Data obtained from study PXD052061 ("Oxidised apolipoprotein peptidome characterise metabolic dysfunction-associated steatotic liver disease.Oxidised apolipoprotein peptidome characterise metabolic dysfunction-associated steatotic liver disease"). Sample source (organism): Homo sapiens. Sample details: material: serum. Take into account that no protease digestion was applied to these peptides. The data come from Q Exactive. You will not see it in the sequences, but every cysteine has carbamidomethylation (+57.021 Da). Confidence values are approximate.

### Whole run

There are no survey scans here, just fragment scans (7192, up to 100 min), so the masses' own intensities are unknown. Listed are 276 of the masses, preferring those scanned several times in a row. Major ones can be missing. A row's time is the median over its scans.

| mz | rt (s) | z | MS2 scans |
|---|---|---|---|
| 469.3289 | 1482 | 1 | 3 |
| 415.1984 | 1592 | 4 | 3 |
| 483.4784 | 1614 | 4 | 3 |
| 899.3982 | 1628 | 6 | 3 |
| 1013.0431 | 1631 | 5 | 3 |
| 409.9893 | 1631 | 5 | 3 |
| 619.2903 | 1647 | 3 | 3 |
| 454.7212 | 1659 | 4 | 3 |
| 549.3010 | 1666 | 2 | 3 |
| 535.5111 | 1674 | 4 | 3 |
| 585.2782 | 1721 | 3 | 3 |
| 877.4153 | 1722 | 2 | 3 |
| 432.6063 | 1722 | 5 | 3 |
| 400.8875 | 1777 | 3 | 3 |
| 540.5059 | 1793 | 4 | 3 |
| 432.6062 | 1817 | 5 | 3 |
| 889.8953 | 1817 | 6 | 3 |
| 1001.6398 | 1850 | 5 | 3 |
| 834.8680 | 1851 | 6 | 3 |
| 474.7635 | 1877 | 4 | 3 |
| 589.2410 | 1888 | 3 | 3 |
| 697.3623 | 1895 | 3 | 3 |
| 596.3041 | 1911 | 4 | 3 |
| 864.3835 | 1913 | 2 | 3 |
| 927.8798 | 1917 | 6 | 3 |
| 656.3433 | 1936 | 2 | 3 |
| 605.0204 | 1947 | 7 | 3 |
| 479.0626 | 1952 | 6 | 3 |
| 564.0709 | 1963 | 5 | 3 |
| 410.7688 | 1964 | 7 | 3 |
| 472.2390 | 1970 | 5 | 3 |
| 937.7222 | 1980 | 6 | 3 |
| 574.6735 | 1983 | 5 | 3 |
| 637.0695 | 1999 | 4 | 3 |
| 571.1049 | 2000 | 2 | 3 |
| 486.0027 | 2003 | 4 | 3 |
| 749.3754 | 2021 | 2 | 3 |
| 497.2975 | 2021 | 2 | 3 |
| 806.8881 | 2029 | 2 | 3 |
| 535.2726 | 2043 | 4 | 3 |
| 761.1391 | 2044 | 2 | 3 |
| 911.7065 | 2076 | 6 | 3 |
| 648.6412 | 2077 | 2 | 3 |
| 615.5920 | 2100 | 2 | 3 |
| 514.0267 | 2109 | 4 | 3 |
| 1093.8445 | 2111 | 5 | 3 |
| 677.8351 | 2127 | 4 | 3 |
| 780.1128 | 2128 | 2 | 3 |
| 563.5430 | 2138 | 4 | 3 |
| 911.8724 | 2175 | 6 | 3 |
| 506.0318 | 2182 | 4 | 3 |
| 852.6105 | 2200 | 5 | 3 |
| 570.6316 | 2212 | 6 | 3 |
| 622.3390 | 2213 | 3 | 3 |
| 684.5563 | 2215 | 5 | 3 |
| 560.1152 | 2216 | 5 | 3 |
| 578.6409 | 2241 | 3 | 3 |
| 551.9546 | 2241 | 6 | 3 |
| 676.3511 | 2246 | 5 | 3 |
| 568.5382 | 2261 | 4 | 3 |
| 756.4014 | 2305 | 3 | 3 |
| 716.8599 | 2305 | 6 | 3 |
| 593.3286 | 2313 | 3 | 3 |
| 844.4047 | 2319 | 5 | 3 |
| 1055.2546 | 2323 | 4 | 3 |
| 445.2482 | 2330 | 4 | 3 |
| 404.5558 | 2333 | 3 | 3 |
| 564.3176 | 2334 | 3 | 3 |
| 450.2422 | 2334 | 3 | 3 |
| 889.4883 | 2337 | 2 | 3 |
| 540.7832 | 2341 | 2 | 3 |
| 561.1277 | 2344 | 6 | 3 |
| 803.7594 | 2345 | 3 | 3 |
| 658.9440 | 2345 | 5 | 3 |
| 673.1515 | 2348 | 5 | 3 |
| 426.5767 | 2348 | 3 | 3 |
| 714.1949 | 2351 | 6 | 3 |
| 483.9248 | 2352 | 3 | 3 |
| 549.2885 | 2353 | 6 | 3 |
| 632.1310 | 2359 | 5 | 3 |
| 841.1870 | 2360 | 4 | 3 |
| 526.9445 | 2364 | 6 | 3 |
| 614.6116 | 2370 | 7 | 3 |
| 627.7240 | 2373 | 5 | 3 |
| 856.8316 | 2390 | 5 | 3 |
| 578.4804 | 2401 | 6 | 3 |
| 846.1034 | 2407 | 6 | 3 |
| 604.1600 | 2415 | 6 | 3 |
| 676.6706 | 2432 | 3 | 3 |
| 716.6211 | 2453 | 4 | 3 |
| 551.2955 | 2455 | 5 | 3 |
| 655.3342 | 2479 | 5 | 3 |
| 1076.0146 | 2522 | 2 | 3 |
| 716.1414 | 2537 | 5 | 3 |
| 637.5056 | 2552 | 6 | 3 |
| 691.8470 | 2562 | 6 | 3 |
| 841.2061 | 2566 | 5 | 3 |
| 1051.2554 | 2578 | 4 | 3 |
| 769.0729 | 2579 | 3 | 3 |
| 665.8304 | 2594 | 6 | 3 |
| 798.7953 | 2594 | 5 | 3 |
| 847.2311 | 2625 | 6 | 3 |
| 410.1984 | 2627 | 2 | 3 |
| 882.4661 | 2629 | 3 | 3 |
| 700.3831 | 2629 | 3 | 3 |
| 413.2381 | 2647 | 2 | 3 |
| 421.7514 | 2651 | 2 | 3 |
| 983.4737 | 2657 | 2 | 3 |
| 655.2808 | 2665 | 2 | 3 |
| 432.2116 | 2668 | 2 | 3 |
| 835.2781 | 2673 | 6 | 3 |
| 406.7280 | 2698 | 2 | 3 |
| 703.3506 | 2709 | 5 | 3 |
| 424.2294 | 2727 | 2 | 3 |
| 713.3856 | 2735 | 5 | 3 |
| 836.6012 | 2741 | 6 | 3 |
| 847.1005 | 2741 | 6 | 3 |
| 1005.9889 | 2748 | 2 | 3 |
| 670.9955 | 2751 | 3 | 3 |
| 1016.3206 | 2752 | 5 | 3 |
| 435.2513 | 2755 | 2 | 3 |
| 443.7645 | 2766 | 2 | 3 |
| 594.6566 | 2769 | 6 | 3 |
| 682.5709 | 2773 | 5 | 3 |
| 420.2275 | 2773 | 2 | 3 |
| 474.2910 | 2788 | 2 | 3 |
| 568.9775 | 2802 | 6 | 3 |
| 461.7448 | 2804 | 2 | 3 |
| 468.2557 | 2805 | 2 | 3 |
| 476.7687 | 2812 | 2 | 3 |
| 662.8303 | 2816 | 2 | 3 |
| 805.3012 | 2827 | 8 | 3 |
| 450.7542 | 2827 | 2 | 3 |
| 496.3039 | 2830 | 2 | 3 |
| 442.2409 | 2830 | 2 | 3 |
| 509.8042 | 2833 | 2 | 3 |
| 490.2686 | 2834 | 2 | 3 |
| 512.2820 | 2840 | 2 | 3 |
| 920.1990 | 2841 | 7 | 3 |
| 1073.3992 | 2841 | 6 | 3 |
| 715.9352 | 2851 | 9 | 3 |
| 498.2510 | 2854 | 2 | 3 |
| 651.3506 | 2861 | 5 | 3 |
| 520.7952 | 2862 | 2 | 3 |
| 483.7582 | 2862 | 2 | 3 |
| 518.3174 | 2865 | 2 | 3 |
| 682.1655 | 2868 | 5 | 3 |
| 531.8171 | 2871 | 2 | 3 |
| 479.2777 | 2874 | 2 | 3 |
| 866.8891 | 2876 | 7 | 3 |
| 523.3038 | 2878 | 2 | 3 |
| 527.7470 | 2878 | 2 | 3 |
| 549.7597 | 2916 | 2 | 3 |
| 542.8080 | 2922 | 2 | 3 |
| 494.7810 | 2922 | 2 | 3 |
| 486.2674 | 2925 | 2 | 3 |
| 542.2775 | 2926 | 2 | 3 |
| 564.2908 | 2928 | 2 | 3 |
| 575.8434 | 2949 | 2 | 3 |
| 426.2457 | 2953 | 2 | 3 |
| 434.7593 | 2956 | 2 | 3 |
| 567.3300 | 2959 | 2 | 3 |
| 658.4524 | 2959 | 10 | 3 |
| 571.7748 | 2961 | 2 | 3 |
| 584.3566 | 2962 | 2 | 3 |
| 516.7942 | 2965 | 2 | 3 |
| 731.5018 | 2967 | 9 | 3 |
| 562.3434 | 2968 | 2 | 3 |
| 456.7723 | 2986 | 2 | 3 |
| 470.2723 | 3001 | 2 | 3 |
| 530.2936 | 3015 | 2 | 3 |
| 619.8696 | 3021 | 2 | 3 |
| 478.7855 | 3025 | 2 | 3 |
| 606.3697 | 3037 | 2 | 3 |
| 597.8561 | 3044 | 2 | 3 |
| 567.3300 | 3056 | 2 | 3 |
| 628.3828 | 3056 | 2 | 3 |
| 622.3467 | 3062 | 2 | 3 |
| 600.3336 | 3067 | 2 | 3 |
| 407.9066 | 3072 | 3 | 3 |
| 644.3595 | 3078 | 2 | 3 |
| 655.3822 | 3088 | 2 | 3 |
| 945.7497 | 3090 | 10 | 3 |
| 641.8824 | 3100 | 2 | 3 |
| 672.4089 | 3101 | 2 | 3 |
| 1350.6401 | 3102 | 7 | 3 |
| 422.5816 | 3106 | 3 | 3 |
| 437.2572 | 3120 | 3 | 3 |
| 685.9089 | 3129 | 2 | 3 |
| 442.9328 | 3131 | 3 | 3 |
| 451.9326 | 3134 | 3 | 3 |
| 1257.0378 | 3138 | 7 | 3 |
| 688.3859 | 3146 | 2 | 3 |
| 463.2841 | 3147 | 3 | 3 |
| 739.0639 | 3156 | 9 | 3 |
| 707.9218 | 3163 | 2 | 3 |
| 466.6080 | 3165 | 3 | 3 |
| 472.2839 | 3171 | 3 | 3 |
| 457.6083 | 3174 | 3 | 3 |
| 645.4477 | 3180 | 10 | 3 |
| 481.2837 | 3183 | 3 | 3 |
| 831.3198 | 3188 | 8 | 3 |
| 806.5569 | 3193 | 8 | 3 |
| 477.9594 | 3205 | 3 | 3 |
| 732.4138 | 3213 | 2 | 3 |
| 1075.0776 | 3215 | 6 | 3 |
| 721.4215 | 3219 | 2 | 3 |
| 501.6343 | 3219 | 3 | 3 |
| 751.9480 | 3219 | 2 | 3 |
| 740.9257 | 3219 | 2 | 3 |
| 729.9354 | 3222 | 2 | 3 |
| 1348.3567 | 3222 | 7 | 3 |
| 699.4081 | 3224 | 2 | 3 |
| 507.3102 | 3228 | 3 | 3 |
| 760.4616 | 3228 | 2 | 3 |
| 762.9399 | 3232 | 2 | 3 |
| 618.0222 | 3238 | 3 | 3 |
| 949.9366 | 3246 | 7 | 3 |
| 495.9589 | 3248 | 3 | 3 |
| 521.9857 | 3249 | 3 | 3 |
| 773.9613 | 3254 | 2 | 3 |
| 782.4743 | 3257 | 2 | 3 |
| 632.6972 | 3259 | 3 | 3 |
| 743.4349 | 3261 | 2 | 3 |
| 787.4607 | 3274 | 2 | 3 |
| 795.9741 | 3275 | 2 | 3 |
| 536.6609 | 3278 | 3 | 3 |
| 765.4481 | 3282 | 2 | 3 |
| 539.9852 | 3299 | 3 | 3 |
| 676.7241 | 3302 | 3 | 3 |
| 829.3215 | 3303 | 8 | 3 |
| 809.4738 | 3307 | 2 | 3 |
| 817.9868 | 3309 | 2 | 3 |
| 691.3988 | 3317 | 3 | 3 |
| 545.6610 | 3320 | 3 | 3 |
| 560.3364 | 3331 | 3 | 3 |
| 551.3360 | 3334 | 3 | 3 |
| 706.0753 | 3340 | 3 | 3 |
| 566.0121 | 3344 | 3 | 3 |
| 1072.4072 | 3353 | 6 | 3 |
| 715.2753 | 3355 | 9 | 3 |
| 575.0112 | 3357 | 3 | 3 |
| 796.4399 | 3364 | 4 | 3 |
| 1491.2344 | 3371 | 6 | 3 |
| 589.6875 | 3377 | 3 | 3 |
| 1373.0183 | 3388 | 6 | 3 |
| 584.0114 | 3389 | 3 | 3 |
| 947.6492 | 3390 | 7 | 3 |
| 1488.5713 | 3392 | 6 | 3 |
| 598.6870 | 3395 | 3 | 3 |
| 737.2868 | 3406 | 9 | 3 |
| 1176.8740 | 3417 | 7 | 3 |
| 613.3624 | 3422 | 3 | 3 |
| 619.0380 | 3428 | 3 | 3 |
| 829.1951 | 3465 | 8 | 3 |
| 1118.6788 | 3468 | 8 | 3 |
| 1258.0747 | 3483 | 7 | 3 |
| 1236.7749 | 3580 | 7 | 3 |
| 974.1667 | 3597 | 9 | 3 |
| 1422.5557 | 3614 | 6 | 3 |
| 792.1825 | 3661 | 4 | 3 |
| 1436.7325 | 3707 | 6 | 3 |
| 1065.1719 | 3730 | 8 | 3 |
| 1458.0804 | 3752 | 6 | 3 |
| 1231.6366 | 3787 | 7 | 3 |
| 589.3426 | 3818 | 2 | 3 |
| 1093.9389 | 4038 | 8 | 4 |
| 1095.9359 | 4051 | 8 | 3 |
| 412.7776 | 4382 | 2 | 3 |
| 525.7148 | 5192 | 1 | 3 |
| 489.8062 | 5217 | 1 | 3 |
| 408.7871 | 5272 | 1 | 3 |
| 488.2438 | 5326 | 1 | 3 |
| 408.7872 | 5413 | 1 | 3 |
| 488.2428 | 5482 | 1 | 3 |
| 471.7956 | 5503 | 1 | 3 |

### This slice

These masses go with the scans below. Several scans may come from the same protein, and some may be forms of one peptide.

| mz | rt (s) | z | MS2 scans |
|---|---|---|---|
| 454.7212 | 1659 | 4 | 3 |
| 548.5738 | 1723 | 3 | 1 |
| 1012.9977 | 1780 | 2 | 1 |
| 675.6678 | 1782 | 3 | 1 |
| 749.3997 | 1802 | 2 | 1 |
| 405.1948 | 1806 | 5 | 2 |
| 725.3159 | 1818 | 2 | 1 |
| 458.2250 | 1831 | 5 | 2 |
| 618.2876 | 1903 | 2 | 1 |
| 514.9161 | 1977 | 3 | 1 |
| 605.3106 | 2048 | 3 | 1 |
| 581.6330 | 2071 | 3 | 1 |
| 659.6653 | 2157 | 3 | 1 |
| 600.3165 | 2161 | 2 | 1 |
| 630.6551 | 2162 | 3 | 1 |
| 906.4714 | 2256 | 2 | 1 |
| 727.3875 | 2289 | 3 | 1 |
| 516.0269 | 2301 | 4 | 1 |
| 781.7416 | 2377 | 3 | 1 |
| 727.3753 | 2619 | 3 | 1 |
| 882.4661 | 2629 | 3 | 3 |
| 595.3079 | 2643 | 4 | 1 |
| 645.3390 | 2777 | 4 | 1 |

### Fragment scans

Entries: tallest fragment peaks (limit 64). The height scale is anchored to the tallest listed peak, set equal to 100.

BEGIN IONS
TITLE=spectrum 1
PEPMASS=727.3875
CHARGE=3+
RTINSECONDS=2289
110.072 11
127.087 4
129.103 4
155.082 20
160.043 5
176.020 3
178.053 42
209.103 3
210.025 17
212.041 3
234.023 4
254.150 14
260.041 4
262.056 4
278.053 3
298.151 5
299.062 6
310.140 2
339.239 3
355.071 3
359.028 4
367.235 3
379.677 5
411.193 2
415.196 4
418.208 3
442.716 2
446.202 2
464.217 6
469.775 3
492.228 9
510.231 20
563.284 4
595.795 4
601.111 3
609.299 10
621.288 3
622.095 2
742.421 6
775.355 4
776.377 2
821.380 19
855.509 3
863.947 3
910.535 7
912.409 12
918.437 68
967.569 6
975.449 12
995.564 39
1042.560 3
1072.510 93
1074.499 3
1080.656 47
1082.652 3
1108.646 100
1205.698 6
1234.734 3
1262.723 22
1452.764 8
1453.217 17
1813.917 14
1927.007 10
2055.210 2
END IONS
Fragment ions: {"y3 +HAA": 298.151, "y5 +PD": 510.231, "y6 +V": 609.299, "y8 +PD": 821.380, "y8++": 411.193, "y9 +P": 918.437, "y10 +G": 975.449, "y11 +P": 1072.510, "y17++": 863.947, "y18 +S": 1813.917, "y19 +L": 1927.007, "b2 +PG": 155.082, "b3 +V": 254.150, "b4 +L": 367.235, "b9++": 469.775, "b10 +G": 995.564, "b11 +L": 1108.646, "b12 +P": 1205.698, "b13 +G": 1262.723, "a2": 127.087, "a4": 339.239, "a10": 967.569, "a11": 1080.656, "a13": 1234.734, "int. HA": 209.103, "int. PPD": 310.140, "int. PGPPD": 464.217, "int. PGPPDV": 563.284, "int. PPDVPD": 621.288, "imm H": 110.072}
Possible sequences:
1. PGVLSSRQLGLPGPPDVPDHAA | 99%

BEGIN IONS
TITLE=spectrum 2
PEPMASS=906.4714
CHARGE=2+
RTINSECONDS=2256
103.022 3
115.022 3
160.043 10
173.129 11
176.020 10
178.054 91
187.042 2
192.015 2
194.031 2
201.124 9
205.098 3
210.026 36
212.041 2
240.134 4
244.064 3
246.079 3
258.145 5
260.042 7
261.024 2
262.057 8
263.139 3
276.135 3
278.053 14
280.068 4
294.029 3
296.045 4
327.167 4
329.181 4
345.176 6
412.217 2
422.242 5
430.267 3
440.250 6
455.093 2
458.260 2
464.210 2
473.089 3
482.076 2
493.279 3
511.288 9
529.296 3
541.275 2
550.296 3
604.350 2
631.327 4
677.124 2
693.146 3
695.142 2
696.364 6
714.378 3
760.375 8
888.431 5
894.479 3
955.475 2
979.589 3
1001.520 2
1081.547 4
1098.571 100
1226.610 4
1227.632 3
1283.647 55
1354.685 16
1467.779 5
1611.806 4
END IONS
Fragment ions: {"y1 +W": 205.098, "y2 +A": 276.135, "y5 +RAQ": 631.327, "y6 +E": 760.375, "y7 +Q": 888.431, "y8 +L": 1001.520, "y9 +P": 1098.571, "y10 +Q": 1226.610, "y11 +G": 1283.647, "y12 +A": 1354.685, "y13 +L": 1467.779, "y15 +GS": 1611.806, "b2 +TV": 201.124, "b3 +G": 258.145, "b4 +S": 345.176, "b5 +L": 458.260, "b6 +A": 529.296, "b8 +GQ": 714.378, "y9-NH3": 1081.547, "y9-NH3++": 541.275, "b3-H2O": 240.134, "b4-H2O": 327.167, "b5-H2O": 440.250, "b6-H2O": 511.288, "b8-H2O": 696.364, "a2": 173.129, "a5": 430.267, "int. GSLA": 329.181}
Possible sequences:
1. TVGSLAGQPLQERAQAW | 99%

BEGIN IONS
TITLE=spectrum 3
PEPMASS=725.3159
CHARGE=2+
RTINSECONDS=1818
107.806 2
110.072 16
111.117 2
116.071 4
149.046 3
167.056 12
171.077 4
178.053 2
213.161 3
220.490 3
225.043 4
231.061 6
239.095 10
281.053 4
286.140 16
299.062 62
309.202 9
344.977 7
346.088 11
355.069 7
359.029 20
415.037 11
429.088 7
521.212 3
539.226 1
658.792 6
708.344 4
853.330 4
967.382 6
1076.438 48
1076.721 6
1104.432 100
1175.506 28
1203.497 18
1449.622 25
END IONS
Fragment ions: {"b2 +DD": 231.061, "b3 +D": 346.088, "b7": 853.330, "b9 +GG": 967.382, "b10 +H": 1104.432, "b11 +V": 1203.497, "b12++ +L": 658.792, "a10": 1076.438, "a11": 1175.506, "p": 1449.622, "imm H": 110.072}
Possible sequences:
1. DDDLEHQGGHVLD | 99%

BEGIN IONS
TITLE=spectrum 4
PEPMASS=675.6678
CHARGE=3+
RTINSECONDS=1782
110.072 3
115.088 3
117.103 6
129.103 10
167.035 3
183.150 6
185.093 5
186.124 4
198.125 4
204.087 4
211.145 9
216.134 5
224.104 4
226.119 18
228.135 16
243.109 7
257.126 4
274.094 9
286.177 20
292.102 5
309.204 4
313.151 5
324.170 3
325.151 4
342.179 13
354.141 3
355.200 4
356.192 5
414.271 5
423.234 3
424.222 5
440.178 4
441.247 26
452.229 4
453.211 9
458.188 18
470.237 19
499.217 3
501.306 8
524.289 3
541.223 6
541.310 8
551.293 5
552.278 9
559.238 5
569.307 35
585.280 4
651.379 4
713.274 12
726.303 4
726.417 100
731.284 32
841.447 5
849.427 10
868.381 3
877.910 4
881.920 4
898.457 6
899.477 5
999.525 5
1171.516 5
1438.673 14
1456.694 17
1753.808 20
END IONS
Fragment ions: {"y3 +PLG": 286.177, "y4 +K": 414.271, "y5 +S": 501.306, "y7 +PQ": 726.417, "y8 +D": 841.447, "y9 +G": 898.457, "y10 +T": 999.525, "y15": 1456.694, "b2 +VQ": 228.135, "b3 +Q": 356.192, "b4 +N": 470.237, "b5 +V": 569.307, "y7-NH3++": 355.200, "y15-H2O": 1438.673, "b4-H2O": 452.229, "b4-NH3": 453.211, "b5-H2O": 551.293, "b5-NH3": 552.278, "a5": 541.310, "int. PL-CO": 183.150, "int. PS": 185.093, "int. PQ-CO": 198.125, "int. PL": 211.145, "int. SK": 216.134, "int. PQ": 226.119, "int. QN": 243.109, "int. QQ": 257.126, "int. PQS": 313.151, "int. QNV": 342.179, "int. PQSK": 441.247, "int. PSGTD": 458.188, "int. PSGTDT": 559.238}
Possible sequences:
1. VQQNVPSGTDTGDPQSKPLG | 99%

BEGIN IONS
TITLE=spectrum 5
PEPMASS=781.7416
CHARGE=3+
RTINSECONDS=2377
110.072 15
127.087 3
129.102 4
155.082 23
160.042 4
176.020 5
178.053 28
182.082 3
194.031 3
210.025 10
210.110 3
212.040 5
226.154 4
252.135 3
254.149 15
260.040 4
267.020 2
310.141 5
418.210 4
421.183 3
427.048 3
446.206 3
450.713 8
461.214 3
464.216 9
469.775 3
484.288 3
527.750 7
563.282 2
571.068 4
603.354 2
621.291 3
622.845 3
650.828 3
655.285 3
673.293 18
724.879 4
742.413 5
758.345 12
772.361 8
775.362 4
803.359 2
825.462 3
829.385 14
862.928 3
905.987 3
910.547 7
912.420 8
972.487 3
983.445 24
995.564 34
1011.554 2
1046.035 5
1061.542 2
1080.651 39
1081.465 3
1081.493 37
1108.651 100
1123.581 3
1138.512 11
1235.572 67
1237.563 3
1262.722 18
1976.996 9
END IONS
Against scan 1, this peptide measures about 163.06 Da heavier. Shared peaks include scan 1's b2, b3, b9++, b10, b11 and b13. Shifted by that mass: scan 1's y3 to 461.214 (y4 here), y5 to 673.293 (y6 here), y6 to 772.361 (y7 here), y9 to 1081.493 (y10 here), y10 to 1138.512 (y11 here).
Fragment ions: {"y1 +Y": 182.082, "y4 +HAA": 461.214, "y6 +PD": 673.293, "y7 +V": 772.361, "y10 +PPD": 1081.493, "y11 +G": 1138.512, "y12 +P": 1235.572, "y19": 1976.996, "y22++ +GVL": 1123.581, "b2 +PG": 155.082, "b3 +V": 254.149, "b8": 825.462, "b9++ +L": 469.775, "b10 +G": 995.564, "b11 +L": 1108.651, "b12++ +P": 603.354, "b13 +G": 1262.722, "y6-H2O": 655.285, "a2": 127.087, "a3": 226.154, "a11": 1080.651, "int. PGP": 252.135, "int. PPD": 310.141, "int. PDHA": 421.183, "int. PGPPD": 464.216, "int. PGPPDV": 563.282, "int. PPDVPD": 621.291, "imm H": 110.072}
Possible sequences:
1. PGVLSSRQLGLPGPPDVPDHAAY | 99%

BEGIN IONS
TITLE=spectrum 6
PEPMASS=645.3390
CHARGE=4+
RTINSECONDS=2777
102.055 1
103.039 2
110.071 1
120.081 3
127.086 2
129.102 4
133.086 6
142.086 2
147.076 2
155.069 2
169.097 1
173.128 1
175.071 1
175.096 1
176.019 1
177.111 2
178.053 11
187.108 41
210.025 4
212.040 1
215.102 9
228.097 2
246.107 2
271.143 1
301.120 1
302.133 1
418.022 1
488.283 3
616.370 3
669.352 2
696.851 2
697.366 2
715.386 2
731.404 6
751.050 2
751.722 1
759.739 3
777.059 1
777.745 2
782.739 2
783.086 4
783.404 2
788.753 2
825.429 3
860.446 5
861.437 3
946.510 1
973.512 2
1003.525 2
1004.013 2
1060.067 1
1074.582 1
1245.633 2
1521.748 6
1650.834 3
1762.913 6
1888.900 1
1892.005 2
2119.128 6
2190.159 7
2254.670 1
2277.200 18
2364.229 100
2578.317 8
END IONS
Fragment ions: {"y4": 488.283, "y5 +K": 616.370, "y6 +D": 731.404, "y7 +E": 860.446, "y9 +TL": 1074.582, "y11 +GN": 1245.633, "y12++ +F": 696.851, "y13 +E": 1521.748, "y14++ +K": 825.429, "y15 +L": 1762.913, "y17++ +DK": 1003.525, "y17+++": 669.352, "y18 +L": 2119.128, "y18++": 1060.067, "y19 +A": 2190.159, "y20 +S": 2277.200, "y20+++": 759.739, "y21 +S": 2364.229, "y21+++": 788.753, "b2 +DV": 215.102, "b3 +S": 302.133, "a2": 187.108, "p": 2578.317, "int. SS-CO": 147.076, "int. SS": 175.071, "int. SSA-H2O": 228.097, "int. SSA": 246.107, "imm E": 102.055, "imm F": 120.081}
Possible sequences:
1. DVSSALDKLKEFGNTLEDKAREL | 99%

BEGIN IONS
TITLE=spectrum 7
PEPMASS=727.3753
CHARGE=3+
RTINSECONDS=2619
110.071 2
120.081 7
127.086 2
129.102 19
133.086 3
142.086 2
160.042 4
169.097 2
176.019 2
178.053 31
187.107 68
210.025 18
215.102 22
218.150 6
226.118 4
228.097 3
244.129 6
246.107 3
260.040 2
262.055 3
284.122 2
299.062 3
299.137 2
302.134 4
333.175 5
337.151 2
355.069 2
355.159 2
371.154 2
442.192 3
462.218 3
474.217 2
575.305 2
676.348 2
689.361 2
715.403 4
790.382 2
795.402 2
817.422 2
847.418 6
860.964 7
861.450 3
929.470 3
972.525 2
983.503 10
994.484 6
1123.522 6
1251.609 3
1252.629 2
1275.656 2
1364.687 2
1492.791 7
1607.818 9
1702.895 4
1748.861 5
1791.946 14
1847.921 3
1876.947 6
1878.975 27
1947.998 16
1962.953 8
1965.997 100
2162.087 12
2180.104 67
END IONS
Relative to scan 6, the neutral mass is about 398.22 Da lighter. Shared peaks include scan 6's b2 and b3. Moved by the same mass: scan 6's y5 to 218.150 (y2 here), y6 to 333.175 (y3 here), y7 to 462.218 (y4 here), y9 to 676.348 (y6 here), y11 to 847.418 (y8 here).
Fragment ions: {"y2 +KA": 218.150, "y3 +D": 333.175, "y4 +E": 462.218, "y5 +L": 575.305, "y6 +T": 676.348, "y7 +N": 790.382, "y8 +G": 847.418, "y9 +F": 994.484, "y10 +E": 1123.522, "y11 +K": 1251.609, "y12 +L": 1364.687, "y13 +K": 1492.791, "y14 +D": 1607.818, "y15++ +L": 860.964, "y16 +A": 1791.946, "y17 +S": 1878.975, "y18 +S": 1965.997, "y18++": 983.503, "b2 +DV": 215.102, "b3 +S": 302.134, "b17": 1847.921, "b18 +D": 1962.953, "y14-H2O++": 795.402, "y15-H2O": 1702.895, "y18-H2O": 1947.998, "b3-H2O": 284.122, "b4-H2O": 371.154, "b5-H2O": 442.192, "a2": 187.107, "p": 2180.104, "int. SSA-H2O": 228.097, "int. DK": 244.129, "int. SSA": 246.107, "imm F": 120.081}
Possible sequences:
1. DVSSALDKLKEFGNTLEDKA | 99%

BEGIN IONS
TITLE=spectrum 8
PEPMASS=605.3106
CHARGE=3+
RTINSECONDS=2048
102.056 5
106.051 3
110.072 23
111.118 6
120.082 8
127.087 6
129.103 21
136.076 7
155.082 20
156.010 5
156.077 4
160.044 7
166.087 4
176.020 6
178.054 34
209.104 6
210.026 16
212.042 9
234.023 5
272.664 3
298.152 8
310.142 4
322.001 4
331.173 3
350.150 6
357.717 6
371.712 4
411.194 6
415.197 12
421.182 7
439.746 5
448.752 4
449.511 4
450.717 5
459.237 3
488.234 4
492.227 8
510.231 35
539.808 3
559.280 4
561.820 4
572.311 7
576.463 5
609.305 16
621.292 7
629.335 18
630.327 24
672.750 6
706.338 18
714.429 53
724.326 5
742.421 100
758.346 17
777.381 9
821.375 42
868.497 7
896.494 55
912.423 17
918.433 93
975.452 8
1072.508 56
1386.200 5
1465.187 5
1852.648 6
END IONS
Against scan 1, the neutral mass is about 366.23 Da lighter. The peaks in common include that scan's y3, y5, y6, y8, y8++, y9, y10 and y11. Shifted by that mass: that scan's b10 to 629.335 (b6 here), b11 to 742.421 (b7 here), b13 to 896.494 (b9 here).
Fragment ions: {"y3 +HAA": 298.152, "y5 +PD": 510.231, "y6 +V": 609.305, "y7 +D": 724.326, "y8 +P": 821.375, "y8++": 411.194, "y9 +P": 918.433, "y10 +G": 975.452, "y10++": 488.234, "y11 +P": 1072.508, "b3 +SSR": 331.173, "b4 +Q": 459.237, "b5 +L": 572.311, "b6 +G": 629.335, "b7 +L": 742.421, "b7++": 371.712, "b9 +PG": 896.494, "b9++": 448.752, "y5-H2O": 492.227, "y9-H2O++": 450.717, "b9-H2O++": 439.746, "a7": 714.429, "a9": 868.497, "int. PG-CO": 127.087, "int. PG": 155.082, "int. HA": 209.104, "int. PPD": 310.142, "int. PDHA": 421.182, "int. PPDVPD": 621.292, "imm H": 110.072}
Possible sequences:
1. SSRQLGLPGPPDVPDHAA | 99%

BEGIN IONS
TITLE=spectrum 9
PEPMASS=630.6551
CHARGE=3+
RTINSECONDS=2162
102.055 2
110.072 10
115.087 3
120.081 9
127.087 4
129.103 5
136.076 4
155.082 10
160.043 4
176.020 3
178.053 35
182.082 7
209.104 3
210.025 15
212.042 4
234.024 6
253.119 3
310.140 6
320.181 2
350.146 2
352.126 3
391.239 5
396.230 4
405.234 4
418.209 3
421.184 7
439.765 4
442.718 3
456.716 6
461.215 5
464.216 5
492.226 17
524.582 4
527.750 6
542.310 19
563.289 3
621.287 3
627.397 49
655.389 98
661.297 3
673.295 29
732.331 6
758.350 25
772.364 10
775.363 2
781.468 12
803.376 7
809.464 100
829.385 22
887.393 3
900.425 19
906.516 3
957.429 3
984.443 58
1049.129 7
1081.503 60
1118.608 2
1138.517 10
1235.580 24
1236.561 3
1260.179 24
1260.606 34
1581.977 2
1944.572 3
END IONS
Against scan 5, this peptide measures about 453.26 Da lighter. Shared peaks include that scan's y1, y4, y6, y7, y10, y11 and y12. Moved by the same mass: scan 5's b10 to 542.310 (b5 here), b11 to 655.389 (b6 here), b13 to 809.464 (b8 here).
Fragment ions: {"y1 +Y": 182.082, "y2 +A": 253.119, "y4 +HA": 461.215, "y6 +PD": 673.295, "y7 +V": 772.364, "y8 +D": 887.393, "y9 +P": 984.443, "y10 +P": 1081.503, "y11 +G": 1138.517, "y12 +P": 1235.580, "b5": 542.310, "b6 +L": 655.389, "b8 +PG": 809.464, "b8++": 405.234, "b9 +P": 906.516, "b11 +PD": 1118.608, "b8-H2O++": 396.230, "a6": 627.397, "a8": 781.468, "int. PG-CO": 127.087, "int. PG": 155.082, "int. HA": 209.104, "int. PPD": 310.140, "int. PDH": 350.146, "int. PDHA": 421.184, "int. PGPPD": 464.216, "int. PPDVPD": 621.287, "int. PDVPDH": 661.297, "imm H": 110.072, "imm Y": 136.076}
Possible sequences:
1. SRQLGLPGPPDVPDHAAY | 99%

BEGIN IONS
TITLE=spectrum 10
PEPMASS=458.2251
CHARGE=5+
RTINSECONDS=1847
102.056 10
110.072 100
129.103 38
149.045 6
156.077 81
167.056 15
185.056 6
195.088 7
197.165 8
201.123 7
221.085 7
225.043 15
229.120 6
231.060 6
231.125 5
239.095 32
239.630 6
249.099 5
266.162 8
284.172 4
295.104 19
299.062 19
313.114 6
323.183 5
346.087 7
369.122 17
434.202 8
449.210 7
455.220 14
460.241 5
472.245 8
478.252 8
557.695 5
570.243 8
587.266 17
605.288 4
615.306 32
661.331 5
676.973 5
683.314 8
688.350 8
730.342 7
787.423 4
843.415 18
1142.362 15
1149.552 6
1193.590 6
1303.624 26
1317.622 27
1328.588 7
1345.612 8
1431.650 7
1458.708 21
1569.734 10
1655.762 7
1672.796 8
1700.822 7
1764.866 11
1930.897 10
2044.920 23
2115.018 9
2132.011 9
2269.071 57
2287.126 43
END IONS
Fragment ions: {"y1 +H": 156.077, "y2 +K": 284.172, "y4 +GH": 478.252, "y4++": 239.630, "y5 +H": 615.306, "y6 +D": 730.342, "y7 +L": 843.415, "y11": 1193.590, "y12++ +Q": 661.331, "y13 +H": 1458.708, "y15 +LE": 1700.822, "y17 +DD": 1930.897, "b4": 472.245, "b5 +D": 587.266, "b12": 1345.612, "b12+++": 449.210, "b15 +VLD": 1672.796, "b19": 2132.011, "y2-H2O": 266.162, "y4-H2O": 460.241, "y12-H2O": 1303.624, "y14-H2O": 1569.734, "b4-NH3": 455.220, "b5-NH3": 570.243, "b6-NH3": 683.314, "b12-NH3": 1328.588, "b15-NH3": 1655.762, "b19-NH3": 2115.018, "a12": 1317.622, "int. GH": 195.088, "int. LD-CO": 201.123, "int. LD": 229.120, "int. DD": 231.060, "int. GHK": 323.183, "int. DDD": 346.087, "imm E": 102.056, "imm H": 110.072}
Possible sequences:
1. KLDDDLEHQGGHVLDHGHKH | 99%

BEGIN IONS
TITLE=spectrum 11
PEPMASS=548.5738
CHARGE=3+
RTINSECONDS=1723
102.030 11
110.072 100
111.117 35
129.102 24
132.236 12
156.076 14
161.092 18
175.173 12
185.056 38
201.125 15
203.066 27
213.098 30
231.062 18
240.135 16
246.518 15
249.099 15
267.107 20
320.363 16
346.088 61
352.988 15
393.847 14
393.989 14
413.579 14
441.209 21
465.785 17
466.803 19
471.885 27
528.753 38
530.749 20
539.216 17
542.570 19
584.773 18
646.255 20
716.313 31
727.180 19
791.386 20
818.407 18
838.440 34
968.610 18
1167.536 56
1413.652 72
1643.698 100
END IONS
Fragment ions: {"y2 +HG": 213.098, "y4 +LD": 441.209, "y8": 791.386, "y10++ +HQ": 528.753, "y13 +DLE": 1413.652, "b2 +DD": 231.062, "b3 +D": 346.088, "b13++": 716.313, "y11-H2O": 1167.536, "a2": 203.066, "p-H2O+++": 542.570, "p": 1643.698, "int. EH-H2O": 249.099, "int. EH": 267.107, "imm H": 110.072}
Possible sequences:
1. DDDLEHQGGHVLDHG | 90%

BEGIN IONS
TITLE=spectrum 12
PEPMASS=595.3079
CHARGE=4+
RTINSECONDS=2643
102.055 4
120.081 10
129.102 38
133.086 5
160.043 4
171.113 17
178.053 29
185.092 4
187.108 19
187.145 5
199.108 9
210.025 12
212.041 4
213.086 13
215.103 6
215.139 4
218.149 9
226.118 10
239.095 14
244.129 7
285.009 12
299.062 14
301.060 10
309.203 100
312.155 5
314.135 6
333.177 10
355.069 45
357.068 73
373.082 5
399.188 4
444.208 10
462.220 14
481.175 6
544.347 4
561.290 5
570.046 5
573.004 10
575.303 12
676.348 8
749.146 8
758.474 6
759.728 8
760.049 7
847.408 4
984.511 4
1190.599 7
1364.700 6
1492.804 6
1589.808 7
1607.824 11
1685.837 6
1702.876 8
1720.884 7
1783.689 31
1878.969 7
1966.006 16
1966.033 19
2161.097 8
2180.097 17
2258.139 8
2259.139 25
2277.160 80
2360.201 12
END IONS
Compared with scan 7, the neutral mass is about 198.10 Da heavier. Shared peaks include scan 7's y5, y6, y8, y12, y13, y14, y17 and y18. Shifted by that mass: scan 7's b18 to 2161.097 (b20 here).
Fragment ions: {"y2 +KA": 218.149, "y3 +D": 333.177, "y4 +E": 462.220, "y5 +L": 575.303, "y6 +T": 676.348, "y8 +GN": 847.408, "y12": 1364.700, "y13 +K": 1492.804, "y14 +D": 1607.824, "y15 +L": 1720.884, "y17 +SA": 1878.969, "y18 +S": 1966.006, "y20 +DV": 2180.097, "y21 +P": 2277.160, "y21+++": 759.728, "y21++++": 570.046, "b2 +TP": 199.108, "b3 +D": 314.135, "b16": 1702.876, "b20": 2161.097, "y4-H2O": 444.208, "y14-H2O": 1589.808, "y21-H2O": 2259.139, "b16-NH3": 1685.837, "a2": 171.113, "int. PDV": 312.155, "int. PDVS": 399.188, "imm E": 102.055, "imm F": 120.081}
Possible sequences:
1. TPDVSSALDKLKEFGNTLEDKA | 99%

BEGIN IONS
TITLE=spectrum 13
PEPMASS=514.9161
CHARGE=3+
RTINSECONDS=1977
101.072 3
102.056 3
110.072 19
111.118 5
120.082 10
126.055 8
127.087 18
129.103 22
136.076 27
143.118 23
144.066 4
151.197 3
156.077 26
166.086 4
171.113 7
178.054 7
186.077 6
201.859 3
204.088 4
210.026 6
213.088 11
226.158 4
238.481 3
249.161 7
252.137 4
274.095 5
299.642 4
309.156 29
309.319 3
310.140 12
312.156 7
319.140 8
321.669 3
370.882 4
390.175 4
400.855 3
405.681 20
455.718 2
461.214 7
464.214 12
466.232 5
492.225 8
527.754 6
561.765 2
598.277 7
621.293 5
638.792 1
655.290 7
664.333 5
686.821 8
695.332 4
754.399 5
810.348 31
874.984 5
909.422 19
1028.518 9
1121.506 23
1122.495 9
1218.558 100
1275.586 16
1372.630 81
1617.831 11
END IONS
Fragment ions: {"y1 +H": 156.077, "y2 +Y": 319.140, "y3 +A": 390.175, "y4 +A": 461.214, "y5 +H": 598.277, "y5++": 299.642, "y7 +PD": 810.348, "y7++": 405.681, "y8 +V": 909.422, "y10 +PD": 1121.506, "y11 +P": 1218.558, "y12 +G": 1275.586, "y13 +P": 1372.630, "y13++": 686.821, "b2 +GL": 171.113, "a2": 143.118, "int. PD": 213.088, "int. PGP": 252.137, "int. PPD": 310.140, "int. PDV": 312.156, "int. PGPPD": 464.214, "int. PDHAA": 492.225, "int. PPDVPD": 621.293, "int. PDHAAY": 655.290, "imm H": 110.072, "imm Y": 136.076}
Possible sequences:
1. GLPGPPDVPDHAAYH | 99%

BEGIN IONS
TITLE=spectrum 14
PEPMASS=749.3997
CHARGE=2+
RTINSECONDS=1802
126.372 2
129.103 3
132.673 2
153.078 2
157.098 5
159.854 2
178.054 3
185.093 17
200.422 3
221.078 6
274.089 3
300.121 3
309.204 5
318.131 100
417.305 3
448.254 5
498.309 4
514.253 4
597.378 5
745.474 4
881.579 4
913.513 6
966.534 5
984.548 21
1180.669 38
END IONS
Fragment ions: {"y2 +SD": 221.078, "y3 +P": 318.131, "y5 +PV": 514.253, "b5": 498.309, "b6 +V": 597.378, "b10": 913.513, "b11 +A": 984.548, "b13 +PV": 1180.669, "y3-H2O": 300.121, "b10-H2O++": 448.254, "b11-H2O": 966.534, "int. VG-CO": 129.103, "int. VG": 157.098, "int. PS": 185.093}
Possible sequences:
1. KVQAAVGTSAAPVPSD | 90%

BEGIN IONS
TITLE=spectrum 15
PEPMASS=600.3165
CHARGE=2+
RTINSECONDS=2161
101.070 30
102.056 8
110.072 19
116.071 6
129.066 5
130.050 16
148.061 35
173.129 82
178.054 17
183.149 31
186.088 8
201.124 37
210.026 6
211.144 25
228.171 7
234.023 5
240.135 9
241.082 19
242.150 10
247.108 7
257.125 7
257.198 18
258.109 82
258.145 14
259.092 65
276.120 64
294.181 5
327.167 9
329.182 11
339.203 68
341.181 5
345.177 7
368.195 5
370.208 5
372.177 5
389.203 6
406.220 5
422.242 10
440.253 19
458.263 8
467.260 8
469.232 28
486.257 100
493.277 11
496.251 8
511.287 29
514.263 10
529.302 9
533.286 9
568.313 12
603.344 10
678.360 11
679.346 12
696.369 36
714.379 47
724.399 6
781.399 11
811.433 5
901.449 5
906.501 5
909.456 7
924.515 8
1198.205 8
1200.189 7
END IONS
Relative to scan 2, the neutral mass is about 612.31 Da lighter. Shared peaks include scan 2's b2, b3, b4, b5, b6 and b8. Shifted by that mass: scan 2's y6 to 148.061 (y1 here), y7 to 276.120 (y2 here), y8 to 389.203 (y3 here), y9 to 486.257 (y4 here).
Fragment ions: {"y1 +E": 148.061, "y2 +Q": 276.120, "y3 +L": 389.203, "y4 +P": 486.257, "b2 +TV": 201.124, "b3 +G": 258.145, "b4 +S": 345.177, "b5 +L": 458.263, "b6 +A": 529.302, "b8 +GQ": 714.379, "b9 +P": 811.433, "b10 +L": 924.515, "y1-H2O": 130.050, "y2-H2O": 258.109, "y2-NH3": 259.092, "y3-NH3": 372.177, "y4-NH3": 469.232, "b3-H2O": 240.135, "b4-H2O": 327.167, "b5-H2O": 440.253, "b6-H2O": 511.287, "b7-H2O": 568.313, "b8-H2O": 696.369, "b10-H2O": 906.501, "a2": 173.129, "int. AG": 129.066, "int. PL-CO": 183.149, "int. GQ": 186.088, "int. PL": 211.144, "int. LQ": 242.150, "int. AGQ": 257.125, "int. GSLA": 329.182, "int. QPL": 339.203, "int. LAGQ": 370.208, "int. QPLQ": 467.260, "imm Q": 101.070, "imm E": 102.056}
Possible sequences:
1. TVGSLAGQPLQE | 99%

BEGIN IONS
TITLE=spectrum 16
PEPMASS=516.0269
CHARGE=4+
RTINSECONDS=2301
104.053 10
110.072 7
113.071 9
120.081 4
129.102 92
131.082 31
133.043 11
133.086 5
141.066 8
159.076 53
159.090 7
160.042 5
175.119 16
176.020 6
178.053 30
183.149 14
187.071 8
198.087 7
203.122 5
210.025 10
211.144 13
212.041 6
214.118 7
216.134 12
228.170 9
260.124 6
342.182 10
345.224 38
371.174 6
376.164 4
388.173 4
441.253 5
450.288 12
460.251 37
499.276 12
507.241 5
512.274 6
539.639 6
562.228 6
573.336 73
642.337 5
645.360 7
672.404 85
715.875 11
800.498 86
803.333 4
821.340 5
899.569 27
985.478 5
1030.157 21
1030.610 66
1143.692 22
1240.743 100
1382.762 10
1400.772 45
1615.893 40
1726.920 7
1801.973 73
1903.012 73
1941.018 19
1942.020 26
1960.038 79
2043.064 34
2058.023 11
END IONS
Fragment ions: {"y1 +R": 175.119, "y3 +AV": 345.224, "y4 +D": 460.251, "y5 +L": 573.336, "y6 +V": 672.404, "y7 +K": 800.498, "y8 +V": 899.569, "y8++": 450.288, "y9 +M": 1030.610, "y10 +L": 1143.692, "y11 +P": 1240.743, "y12 +C": 1400.772, "y14 +SK": 1615.893, "y16 +GE": 1801.973, "y17 +T": 1903.012, "y18 +G": 1960.038, "b2 +TG": 159.076, "b3 +T": 260.124, "b8": 821.340, "y12-H2O": 1382.762, "y15-H2O": 1726.920, "y18-H2O": 1942.020, "b2-H2O": 141.066, "b8-H2O": 803.333, "b10-H2O++": 507.241, "a2": 131.082, "int. PL-CO": 183.149, "int. GE": 187.071, "int. PL": 211.144, "int. SK": 216.134, "int. VK": 228.170, "int. PLM": 342.182, "int. CPL": 371.174, "int. SKC": 376.164, "int. PLMV": 441.253, "imm M": 104.053, "imm C(cam)": 133.043}
Possible sequences:
1. TGTGESKCPLMVKVLDAVR | 99%

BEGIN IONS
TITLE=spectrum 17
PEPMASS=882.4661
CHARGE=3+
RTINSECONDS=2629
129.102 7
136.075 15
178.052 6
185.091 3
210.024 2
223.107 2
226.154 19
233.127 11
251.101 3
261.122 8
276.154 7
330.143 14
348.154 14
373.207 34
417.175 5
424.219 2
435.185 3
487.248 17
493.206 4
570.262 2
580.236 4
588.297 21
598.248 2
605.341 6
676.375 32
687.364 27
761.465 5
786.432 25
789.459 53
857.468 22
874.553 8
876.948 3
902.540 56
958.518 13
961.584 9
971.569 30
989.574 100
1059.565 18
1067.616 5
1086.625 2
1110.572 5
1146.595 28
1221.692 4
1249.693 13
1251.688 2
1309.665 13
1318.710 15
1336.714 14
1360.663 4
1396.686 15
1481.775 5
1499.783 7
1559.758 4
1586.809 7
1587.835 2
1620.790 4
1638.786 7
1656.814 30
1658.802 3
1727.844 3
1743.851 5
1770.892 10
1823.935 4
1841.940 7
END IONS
Fragment ions: {"y2 +KE": 276.154, "y3 +P": 373.207, "y4 +N": 487.248, "y5 +T": 588.297, "y6 +V": 687.364, "y7 +V": 786.432, "y8 +A": 857.468, "y9 +T": 958.518, "y10 +T": 1059.565, "y11 +S": 1146.595, "y12 +Y": 1309.665, "y13 +S": 1396.686, "y14 +Y": 1559.758, "y15 +P": 1656.814, "y16 +S": 1743.851, "b5": 605.341, "b6 +A": 676.375, "b7 +L": 789.459, "b8 +L": 902.540, "b9 +S": 989.574, "b10 +P": 1086.625, "b11 +Y": 1249.693, "b12 +S": 1336.714, "b13 +Y": 1499.783, "b14 +S": 1586.809, "y15-H2O": 1638.786, "b9-H2O": 971.569, "b12-H2O": 1318.710, "b13-H2O": 1481.775, "b16-H2O": 1770.892, "b17-H2O": 1841.940, "a7": 761.465, "a8": 874.553, "a9": 961.584, "a11": 1221.692, "int. SP": 185.091, "int. YS-CO": 223.107, "int. PK": 226.154, "int. PY-CO": 233.127, "int. YS": 251.101, "int. PY": 261.122, "int. SPY-H2O": 330.143, "int. SPY": 348.154, "int. SPYS": 435.185, "int. PYSYS": 598.248, "imm Y": 136.075}
Possible sequences:
1. RYTIAALLSPYSYSTTAVVTNPKE | 99%

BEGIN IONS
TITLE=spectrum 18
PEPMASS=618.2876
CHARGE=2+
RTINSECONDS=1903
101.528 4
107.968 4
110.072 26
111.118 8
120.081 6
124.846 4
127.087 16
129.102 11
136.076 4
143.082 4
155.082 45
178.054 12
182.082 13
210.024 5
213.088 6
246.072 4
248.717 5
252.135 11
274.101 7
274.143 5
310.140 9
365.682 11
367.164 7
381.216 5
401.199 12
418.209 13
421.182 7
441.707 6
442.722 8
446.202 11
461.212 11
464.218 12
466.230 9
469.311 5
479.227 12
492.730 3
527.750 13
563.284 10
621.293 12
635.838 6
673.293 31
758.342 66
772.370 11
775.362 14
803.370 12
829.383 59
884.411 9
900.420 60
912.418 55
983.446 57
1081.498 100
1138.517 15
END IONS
Relative to scan 9, the neutral mass is about 654.38 Da lighter. The peaks in common include that scan's y1, y4, y6, y7, y10 and y11. Moved by the same mass: scan 9's b8 to 155.082 (b2 here), b9 to 252.135 (b3 here), b11 to 464.218 (b5 here).
Fragment ions: {"y1 +Y": 182.082, "y4 +HAA": 461.212, "y6 +PD": 673.293, "y7 +V": 772.370, "y9++ +PD": 492.730, "y10 +P": 1081.498, "y11 +G": 1138.517, "b2 +PG": 155.082, "b3 +P": 252.135, "b5 +PD": 464.218, "b6 +V": 563.284, "b8 +PD": 775.362, "b9 +H": 912.418, "b10 +A": 983.446, "b11++ +A": 527.750, "b5-H2O": 446.202, "a2": 127.087, "int. AA": 143.082, "int. PD": 213.088, "int. PPD": 310.140, "int. GPPD": 367.164, "int. PDHA": 421.182, "int. PPDVPD": 621.293, "imm H": 110.072, "imm Y": 136.076}
Possible sequences:
1. PGPPDVPDHAAY | 99%

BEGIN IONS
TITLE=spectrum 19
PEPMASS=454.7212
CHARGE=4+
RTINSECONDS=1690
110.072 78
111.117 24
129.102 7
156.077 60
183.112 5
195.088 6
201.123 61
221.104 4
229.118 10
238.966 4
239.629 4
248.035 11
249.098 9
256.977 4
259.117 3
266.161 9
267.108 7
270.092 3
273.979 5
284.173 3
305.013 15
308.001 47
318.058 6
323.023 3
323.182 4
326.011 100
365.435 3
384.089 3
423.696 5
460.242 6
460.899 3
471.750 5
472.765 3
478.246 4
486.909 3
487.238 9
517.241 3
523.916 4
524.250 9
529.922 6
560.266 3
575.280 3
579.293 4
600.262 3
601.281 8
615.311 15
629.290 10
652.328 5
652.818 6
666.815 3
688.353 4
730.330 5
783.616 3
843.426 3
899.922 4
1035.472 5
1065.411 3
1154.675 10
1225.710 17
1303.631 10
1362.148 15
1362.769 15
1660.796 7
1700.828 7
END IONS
Compared with scan 10, this peptide measures about 471.23 Da lighter. Recurring here: that scan's y1, y2, y4, y4++, y5, y6, y7 and y15. Shifted by that mass: that scan's b19 to 1660.796 (b15 here).
Fragment ions: {"y1 +H": 156.077, "y2 +K": 284.173, "y4 +GH": 478.246, "y4++": 239.629, "y5 +H": 615.311, "y6 +D": 730.330, "y7 +L": 843.426, "y8++ +V": 471.750, "y13+++": 486.909, "y13++++": 365.435, "y14+++ +E": 529.922, "y15 +L": 1700.828, "b2 +DL": 229.118, "b11++": 601.281, "b15": 1660.796, "y2-H2O": 266.161, "y4-H2O": 460.242, "y10-NH3++": 560.266, "y12-H2O": 1303.631, "y12-H2O++": 652.328, "y12-NH3++": 652.818, "a2": 201.123, "int. GH": 195.088, "int. EH-H2O": 249.098, "int. EH": 267.108, "int. GHK": 323.182, "imm H": 110.072}
Possible sequences:
1. DLEHQGGHVLDHGHKH | 99%

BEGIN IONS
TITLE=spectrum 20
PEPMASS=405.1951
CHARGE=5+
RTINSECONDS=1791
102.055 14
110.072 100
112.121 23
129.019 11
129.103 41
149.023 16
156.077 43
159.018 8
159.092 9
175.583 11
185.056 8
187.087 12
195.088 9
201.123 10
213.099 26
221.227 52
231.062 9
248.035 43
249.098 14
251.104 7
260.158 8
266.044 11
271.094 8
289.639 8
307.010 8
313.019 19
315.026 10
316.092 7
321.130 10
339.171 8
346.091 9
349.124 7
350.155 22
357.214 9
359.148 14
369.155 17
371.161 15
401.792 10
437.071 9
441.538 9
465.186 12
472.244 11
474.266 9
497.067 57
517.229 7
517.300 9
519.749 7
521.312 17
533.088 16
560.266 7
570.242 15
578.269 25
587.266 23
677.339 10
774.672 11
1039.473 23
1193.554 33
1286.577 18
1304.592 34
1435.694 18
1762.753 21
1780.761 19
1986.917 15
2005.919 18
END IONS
Against scan 10, this peptide measures about 265.15 Da lighter. Recurring here: that scan's b4, b5 and y1. Moved by the same mass: scan 10's y4 to 213.099 (y2 here), y5 to 350.155 (y3 here), y6 to 465.186 (y4 here), y7 to 578.269 (y5 here), y13 to 1193.554 (y11 here).
Fragment ions: {"y1 +H": 156.077, "y2 +G": 213.099, "y3 +H": 350.155, "y3++": 175.583, "y4 +D": 465.186, "y5 +L": 578.269, "y5++": 289.639, "y6 +V": 677.339, "y6++": 339.171, "y11": 1193.554, "y12+++ +E": 441.538, "y13 +L": 1435.694, "y16 +DDD": 1780.761, "b3 +KLD": 357.214, "b4 +D": 472.244, "b5 +D": 587.266, "y2-H2O": 195.088, "y5-H2O": 560.266, "y10-NH3": 1039.473, "y10-H2O++": 519.749, "y12-H2O": 1304.592, "y16-H2O": 1762.753, "b5-NH3": 570.242, "p-NH3^5": 401.792, "int. DD": 231.062, "int. DDD": 346.091, "imm E": 102.055, "imm H": 110.072}
Possible sequences:
1. KLDDDLEHQGGHVLDHGH | 99%

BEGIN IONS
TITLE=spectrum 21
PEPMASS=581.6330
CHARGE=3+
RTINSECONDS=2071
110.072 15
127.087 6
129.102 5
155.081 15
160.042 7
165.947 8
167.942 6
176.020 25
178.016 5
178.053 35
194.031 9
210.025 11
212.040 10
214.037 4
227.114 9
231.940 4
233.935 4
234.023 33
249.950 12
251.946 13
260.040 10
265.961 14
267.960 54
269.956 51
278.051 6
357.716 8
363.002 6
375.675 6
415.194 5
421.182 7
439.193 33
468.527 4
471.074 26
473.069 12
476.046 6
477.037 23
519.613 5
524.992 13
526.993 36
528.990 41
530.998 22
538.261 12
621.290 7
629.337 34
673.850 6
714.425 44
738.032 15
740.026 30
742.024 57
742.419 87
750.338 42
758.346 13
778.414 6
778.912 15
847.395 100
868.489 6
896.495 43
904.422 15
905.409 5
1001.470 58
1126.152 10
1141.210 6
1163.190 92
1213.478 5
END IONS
Relative to scan 8, the neutral mass is about 71.03 Da lighter. Shared peaks include that scan's b6, b7 and b9. Shifted by that mass, divided by the ion's charge: scan 8's y3 to 227.114 (y2 here), y5 to 439.193 (y4 here), y6 to 538.261 (y5 here), y8 to 750.338 (y7 here), y8++ to 375.675 (y7++ here).
Fragment ions: {"y2 +HA": 227.114, "y4 +PD": 439.193, "y5 +V": 538.261, "y7 +PD": 750.338, "y7++": 375.675, "y8 +P": 847.395, "y9 +G": 904.422, "y10 +P": 1001.470, "b6": 629.337, "b7 +L": 742.419, "b9 +PG": 896.495, "y4-H2O": 421.182, "y8-H2O++": 415.194, "a7": 714.425, "int. PPDVPD": 621.290, "imm H": 110.072}
Possible sequences:
1. SSRQLGLPGPPDVPDHA | 99%

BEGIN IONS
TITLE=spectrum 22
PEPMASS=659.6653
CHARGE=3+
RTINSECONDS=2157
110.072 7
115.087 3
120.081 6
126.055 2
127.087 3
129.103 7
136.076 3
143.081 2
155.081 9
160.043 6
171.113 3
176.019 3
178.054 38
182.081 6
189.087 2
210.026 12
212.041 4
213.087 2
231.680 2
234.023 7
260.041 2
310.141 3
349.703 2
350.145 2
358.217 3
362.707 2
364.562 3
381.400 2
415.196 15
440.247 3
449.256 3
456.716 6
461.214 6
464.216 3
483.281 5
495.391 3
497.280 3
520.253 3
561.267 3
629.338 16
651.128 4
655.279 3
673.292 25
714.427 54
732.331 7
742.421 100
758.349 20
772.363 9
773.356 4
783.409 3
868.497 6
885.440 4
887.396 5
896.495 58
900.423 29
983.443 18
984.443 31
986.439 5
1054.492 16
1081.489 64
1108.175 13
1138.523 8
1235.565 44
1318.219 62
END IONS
Against scan 9, this peptide measures about 87.03 Da heavier. The peaks in common include that scan's y4, y6, y7, y8, y9, y10, y11 and y12. Moved by the same mass: that scan's b5 to 629.338 (b6 here), b6 to 742.421 (b7 here), b8 to 896.495 (b9 here).
Fragment ions: {"y1 +Y": 182.081, "y4 +HAA": 461.214, "y6 +PD": 673.292, "y7 +V": 772.363, "y8 +D": 887.396, "y9 +P": 984.443, "y10 +P": 1081.489, "y11 +G": 1138.523, "y12 +P": 1235.565, "b6": 629.338, "b7 +L": 742.421, "b9 +PG": 896.495, "b10++ +P": 497.280, "y6-H2O": 655.279, "b7-H2O++": 362.707, "a7": 714.427, "a9": 868.497, "int. AA-CO": 115.087, "int. PG-CO": 127.087, "int. AA": 143.081, "int. PG": 155.081, "int. LG": 171.113, "int. PD": 213.087, "int. PPD": 310.141, "int. PDH": 350.145, "int. PGPPD": 464.216, "imm H": 110.072, "imm Y": 136.076}
Possible sequences:
1. SSRQLGLPGPPDVPDHAAY | 99%

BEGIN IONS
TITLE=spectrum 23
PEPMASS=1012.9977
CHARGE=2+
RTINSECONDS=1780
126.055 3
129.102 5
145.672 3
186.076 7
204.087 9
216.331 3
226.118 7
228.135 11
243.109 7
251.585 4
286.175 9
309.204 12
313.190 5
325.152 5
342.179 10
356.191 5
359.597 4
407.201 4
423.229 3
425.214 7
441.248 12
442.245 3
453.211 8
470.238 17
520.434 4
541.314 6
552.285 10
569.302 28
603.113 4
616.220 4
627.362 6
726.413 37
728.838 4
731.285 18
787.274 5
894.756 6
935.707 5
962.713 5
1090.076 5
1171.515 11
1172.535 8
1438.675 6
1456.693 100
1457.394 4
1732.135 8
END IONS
The same neutral mass as scan 4, in a different charge state and at about the same time. Recurring here: scan 4's b2, b3, b4, b5, y3, y7 and y15.
Fragment ions: {"y3 +PLG": 286.175, "y7": 726.413, "y15": 1456.693, "y15++": 728.838, "b2 +VQ": 228.135, "b3 +Q": 356.191, "b4 +N": 470.238, "b5 +V": 569.302, "y15-H2O": 1438.675, "b4-NH3": 453.211, "b5-NH3": 552.285, "int. PQ": 226.118, "int. QN": 243.109, "int. QNV": 342.179, "int. PQSK": 441.248}
Possible sequences:
1. VQQNVPSGTDTGDPQSKPLG | 90%

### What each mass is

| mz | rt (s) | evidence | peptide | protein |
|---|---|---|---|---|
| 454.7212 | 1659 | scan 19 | DLEHQGGHVLDHGHKH | KNG1 |
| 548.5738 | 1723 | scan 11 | DDDLEHQGGHVLDHG | KNG1 |
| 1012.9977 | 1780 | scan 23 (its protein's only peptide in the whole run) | VQQNVPSGTDTGDPQSKPLG | APOL1 (rests on one peptide) |
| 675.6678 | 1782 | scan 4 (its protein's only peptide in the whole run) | VQQNVPSGTDTGDPQSKPLG | APOL1 (rests on one peptide) |
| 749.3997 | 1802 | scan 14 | KVQAAVGTSAAPVPSD | APOE |
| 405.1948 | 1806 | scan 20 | KLDDDLEHQGGHVLDHGH | KNG1 |
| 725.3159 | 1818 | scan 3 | DDDLEHQGGHVLD | KNG1 |
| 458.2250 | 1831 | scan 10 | KLDDDLEHQGGHVLDHGHKH | KNG1 |
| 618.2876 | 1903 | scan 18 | PGPPDVPDHAAY | ITIH4 |
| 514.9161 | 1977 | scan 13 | GLPGPPDVPDHAAYH | ITIH4 |
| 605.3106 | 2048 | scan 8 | SSRQLGLPGPPDVPDHAA | ITIH4 |
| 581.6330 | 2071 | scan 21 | SSRQLGLPGPPDVPDHA | ITIH4 |
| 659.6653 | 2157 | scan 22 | SSRQLGLPGPPDVPDHAAY | ITIH4 |
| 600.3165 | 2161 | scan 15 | TVGSLAGQPLQE | APOE |
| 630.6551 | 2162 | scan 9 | SRQLGLPGPPDVPDHAAY | ITIH4 |
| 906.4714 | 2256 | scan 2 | TVGSLAGQPLQERAQAW | APOE |
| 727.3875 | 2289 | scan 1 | PGVLSSRQLGLPGPPDVPDHAA | ITIH4 |
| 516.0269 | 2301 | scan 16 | TGTGESKCPLMVKVLDAVR | TTR |
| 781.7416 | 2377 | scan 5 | PGVLSSRQLGLPGPPDVPDHAAY | ITIH4 |
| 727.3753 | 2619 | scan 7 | DVSSALDKLKEFGNTLEDKA | APOC1 |
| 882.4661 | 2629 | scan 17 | RYTIAALLSPYSYSTTAVVTNPKE | TTR |
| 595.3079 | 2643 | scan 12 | TPDVSSALDKLKEFGNTLEDKA | APOC1 |
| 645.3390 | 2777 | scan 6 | DVSSALDKLKEFGNTLEDKAREL | APOC1 |

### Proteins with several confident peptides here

- Scans 1, 5, 8, 9, 13, 18, 21 and 22: 8 peptides of Inter-alpha-trypsin inhibitor heavy chain H4 (ITIH4, Q14624). These scans cover residues 662-685 of its 930 residues.
- Scans 2, 14 and 15: 3 peptides of Apolipoprotein E (APOE, P02649). These scans cover residues 212-228 and 300-315 of its 317 residues.
- Scans 3, 10, 11, 19 and 20: 5 peptides of Kininogen-1 (KNG1, P01042). These scans cover residues 478-497 of its 644 residues.
- Scans 6, 7 and 12: 3 peptides of Apolipoprotein C-I (APOC1, P02654). These scans cover residues 27-51 of its 83 residues.
- Scans 16 and 17: 2 peptides of Transthyretin (TTR, P02766). These scans cover residues 23-41 and 124-147 of its 147 residues.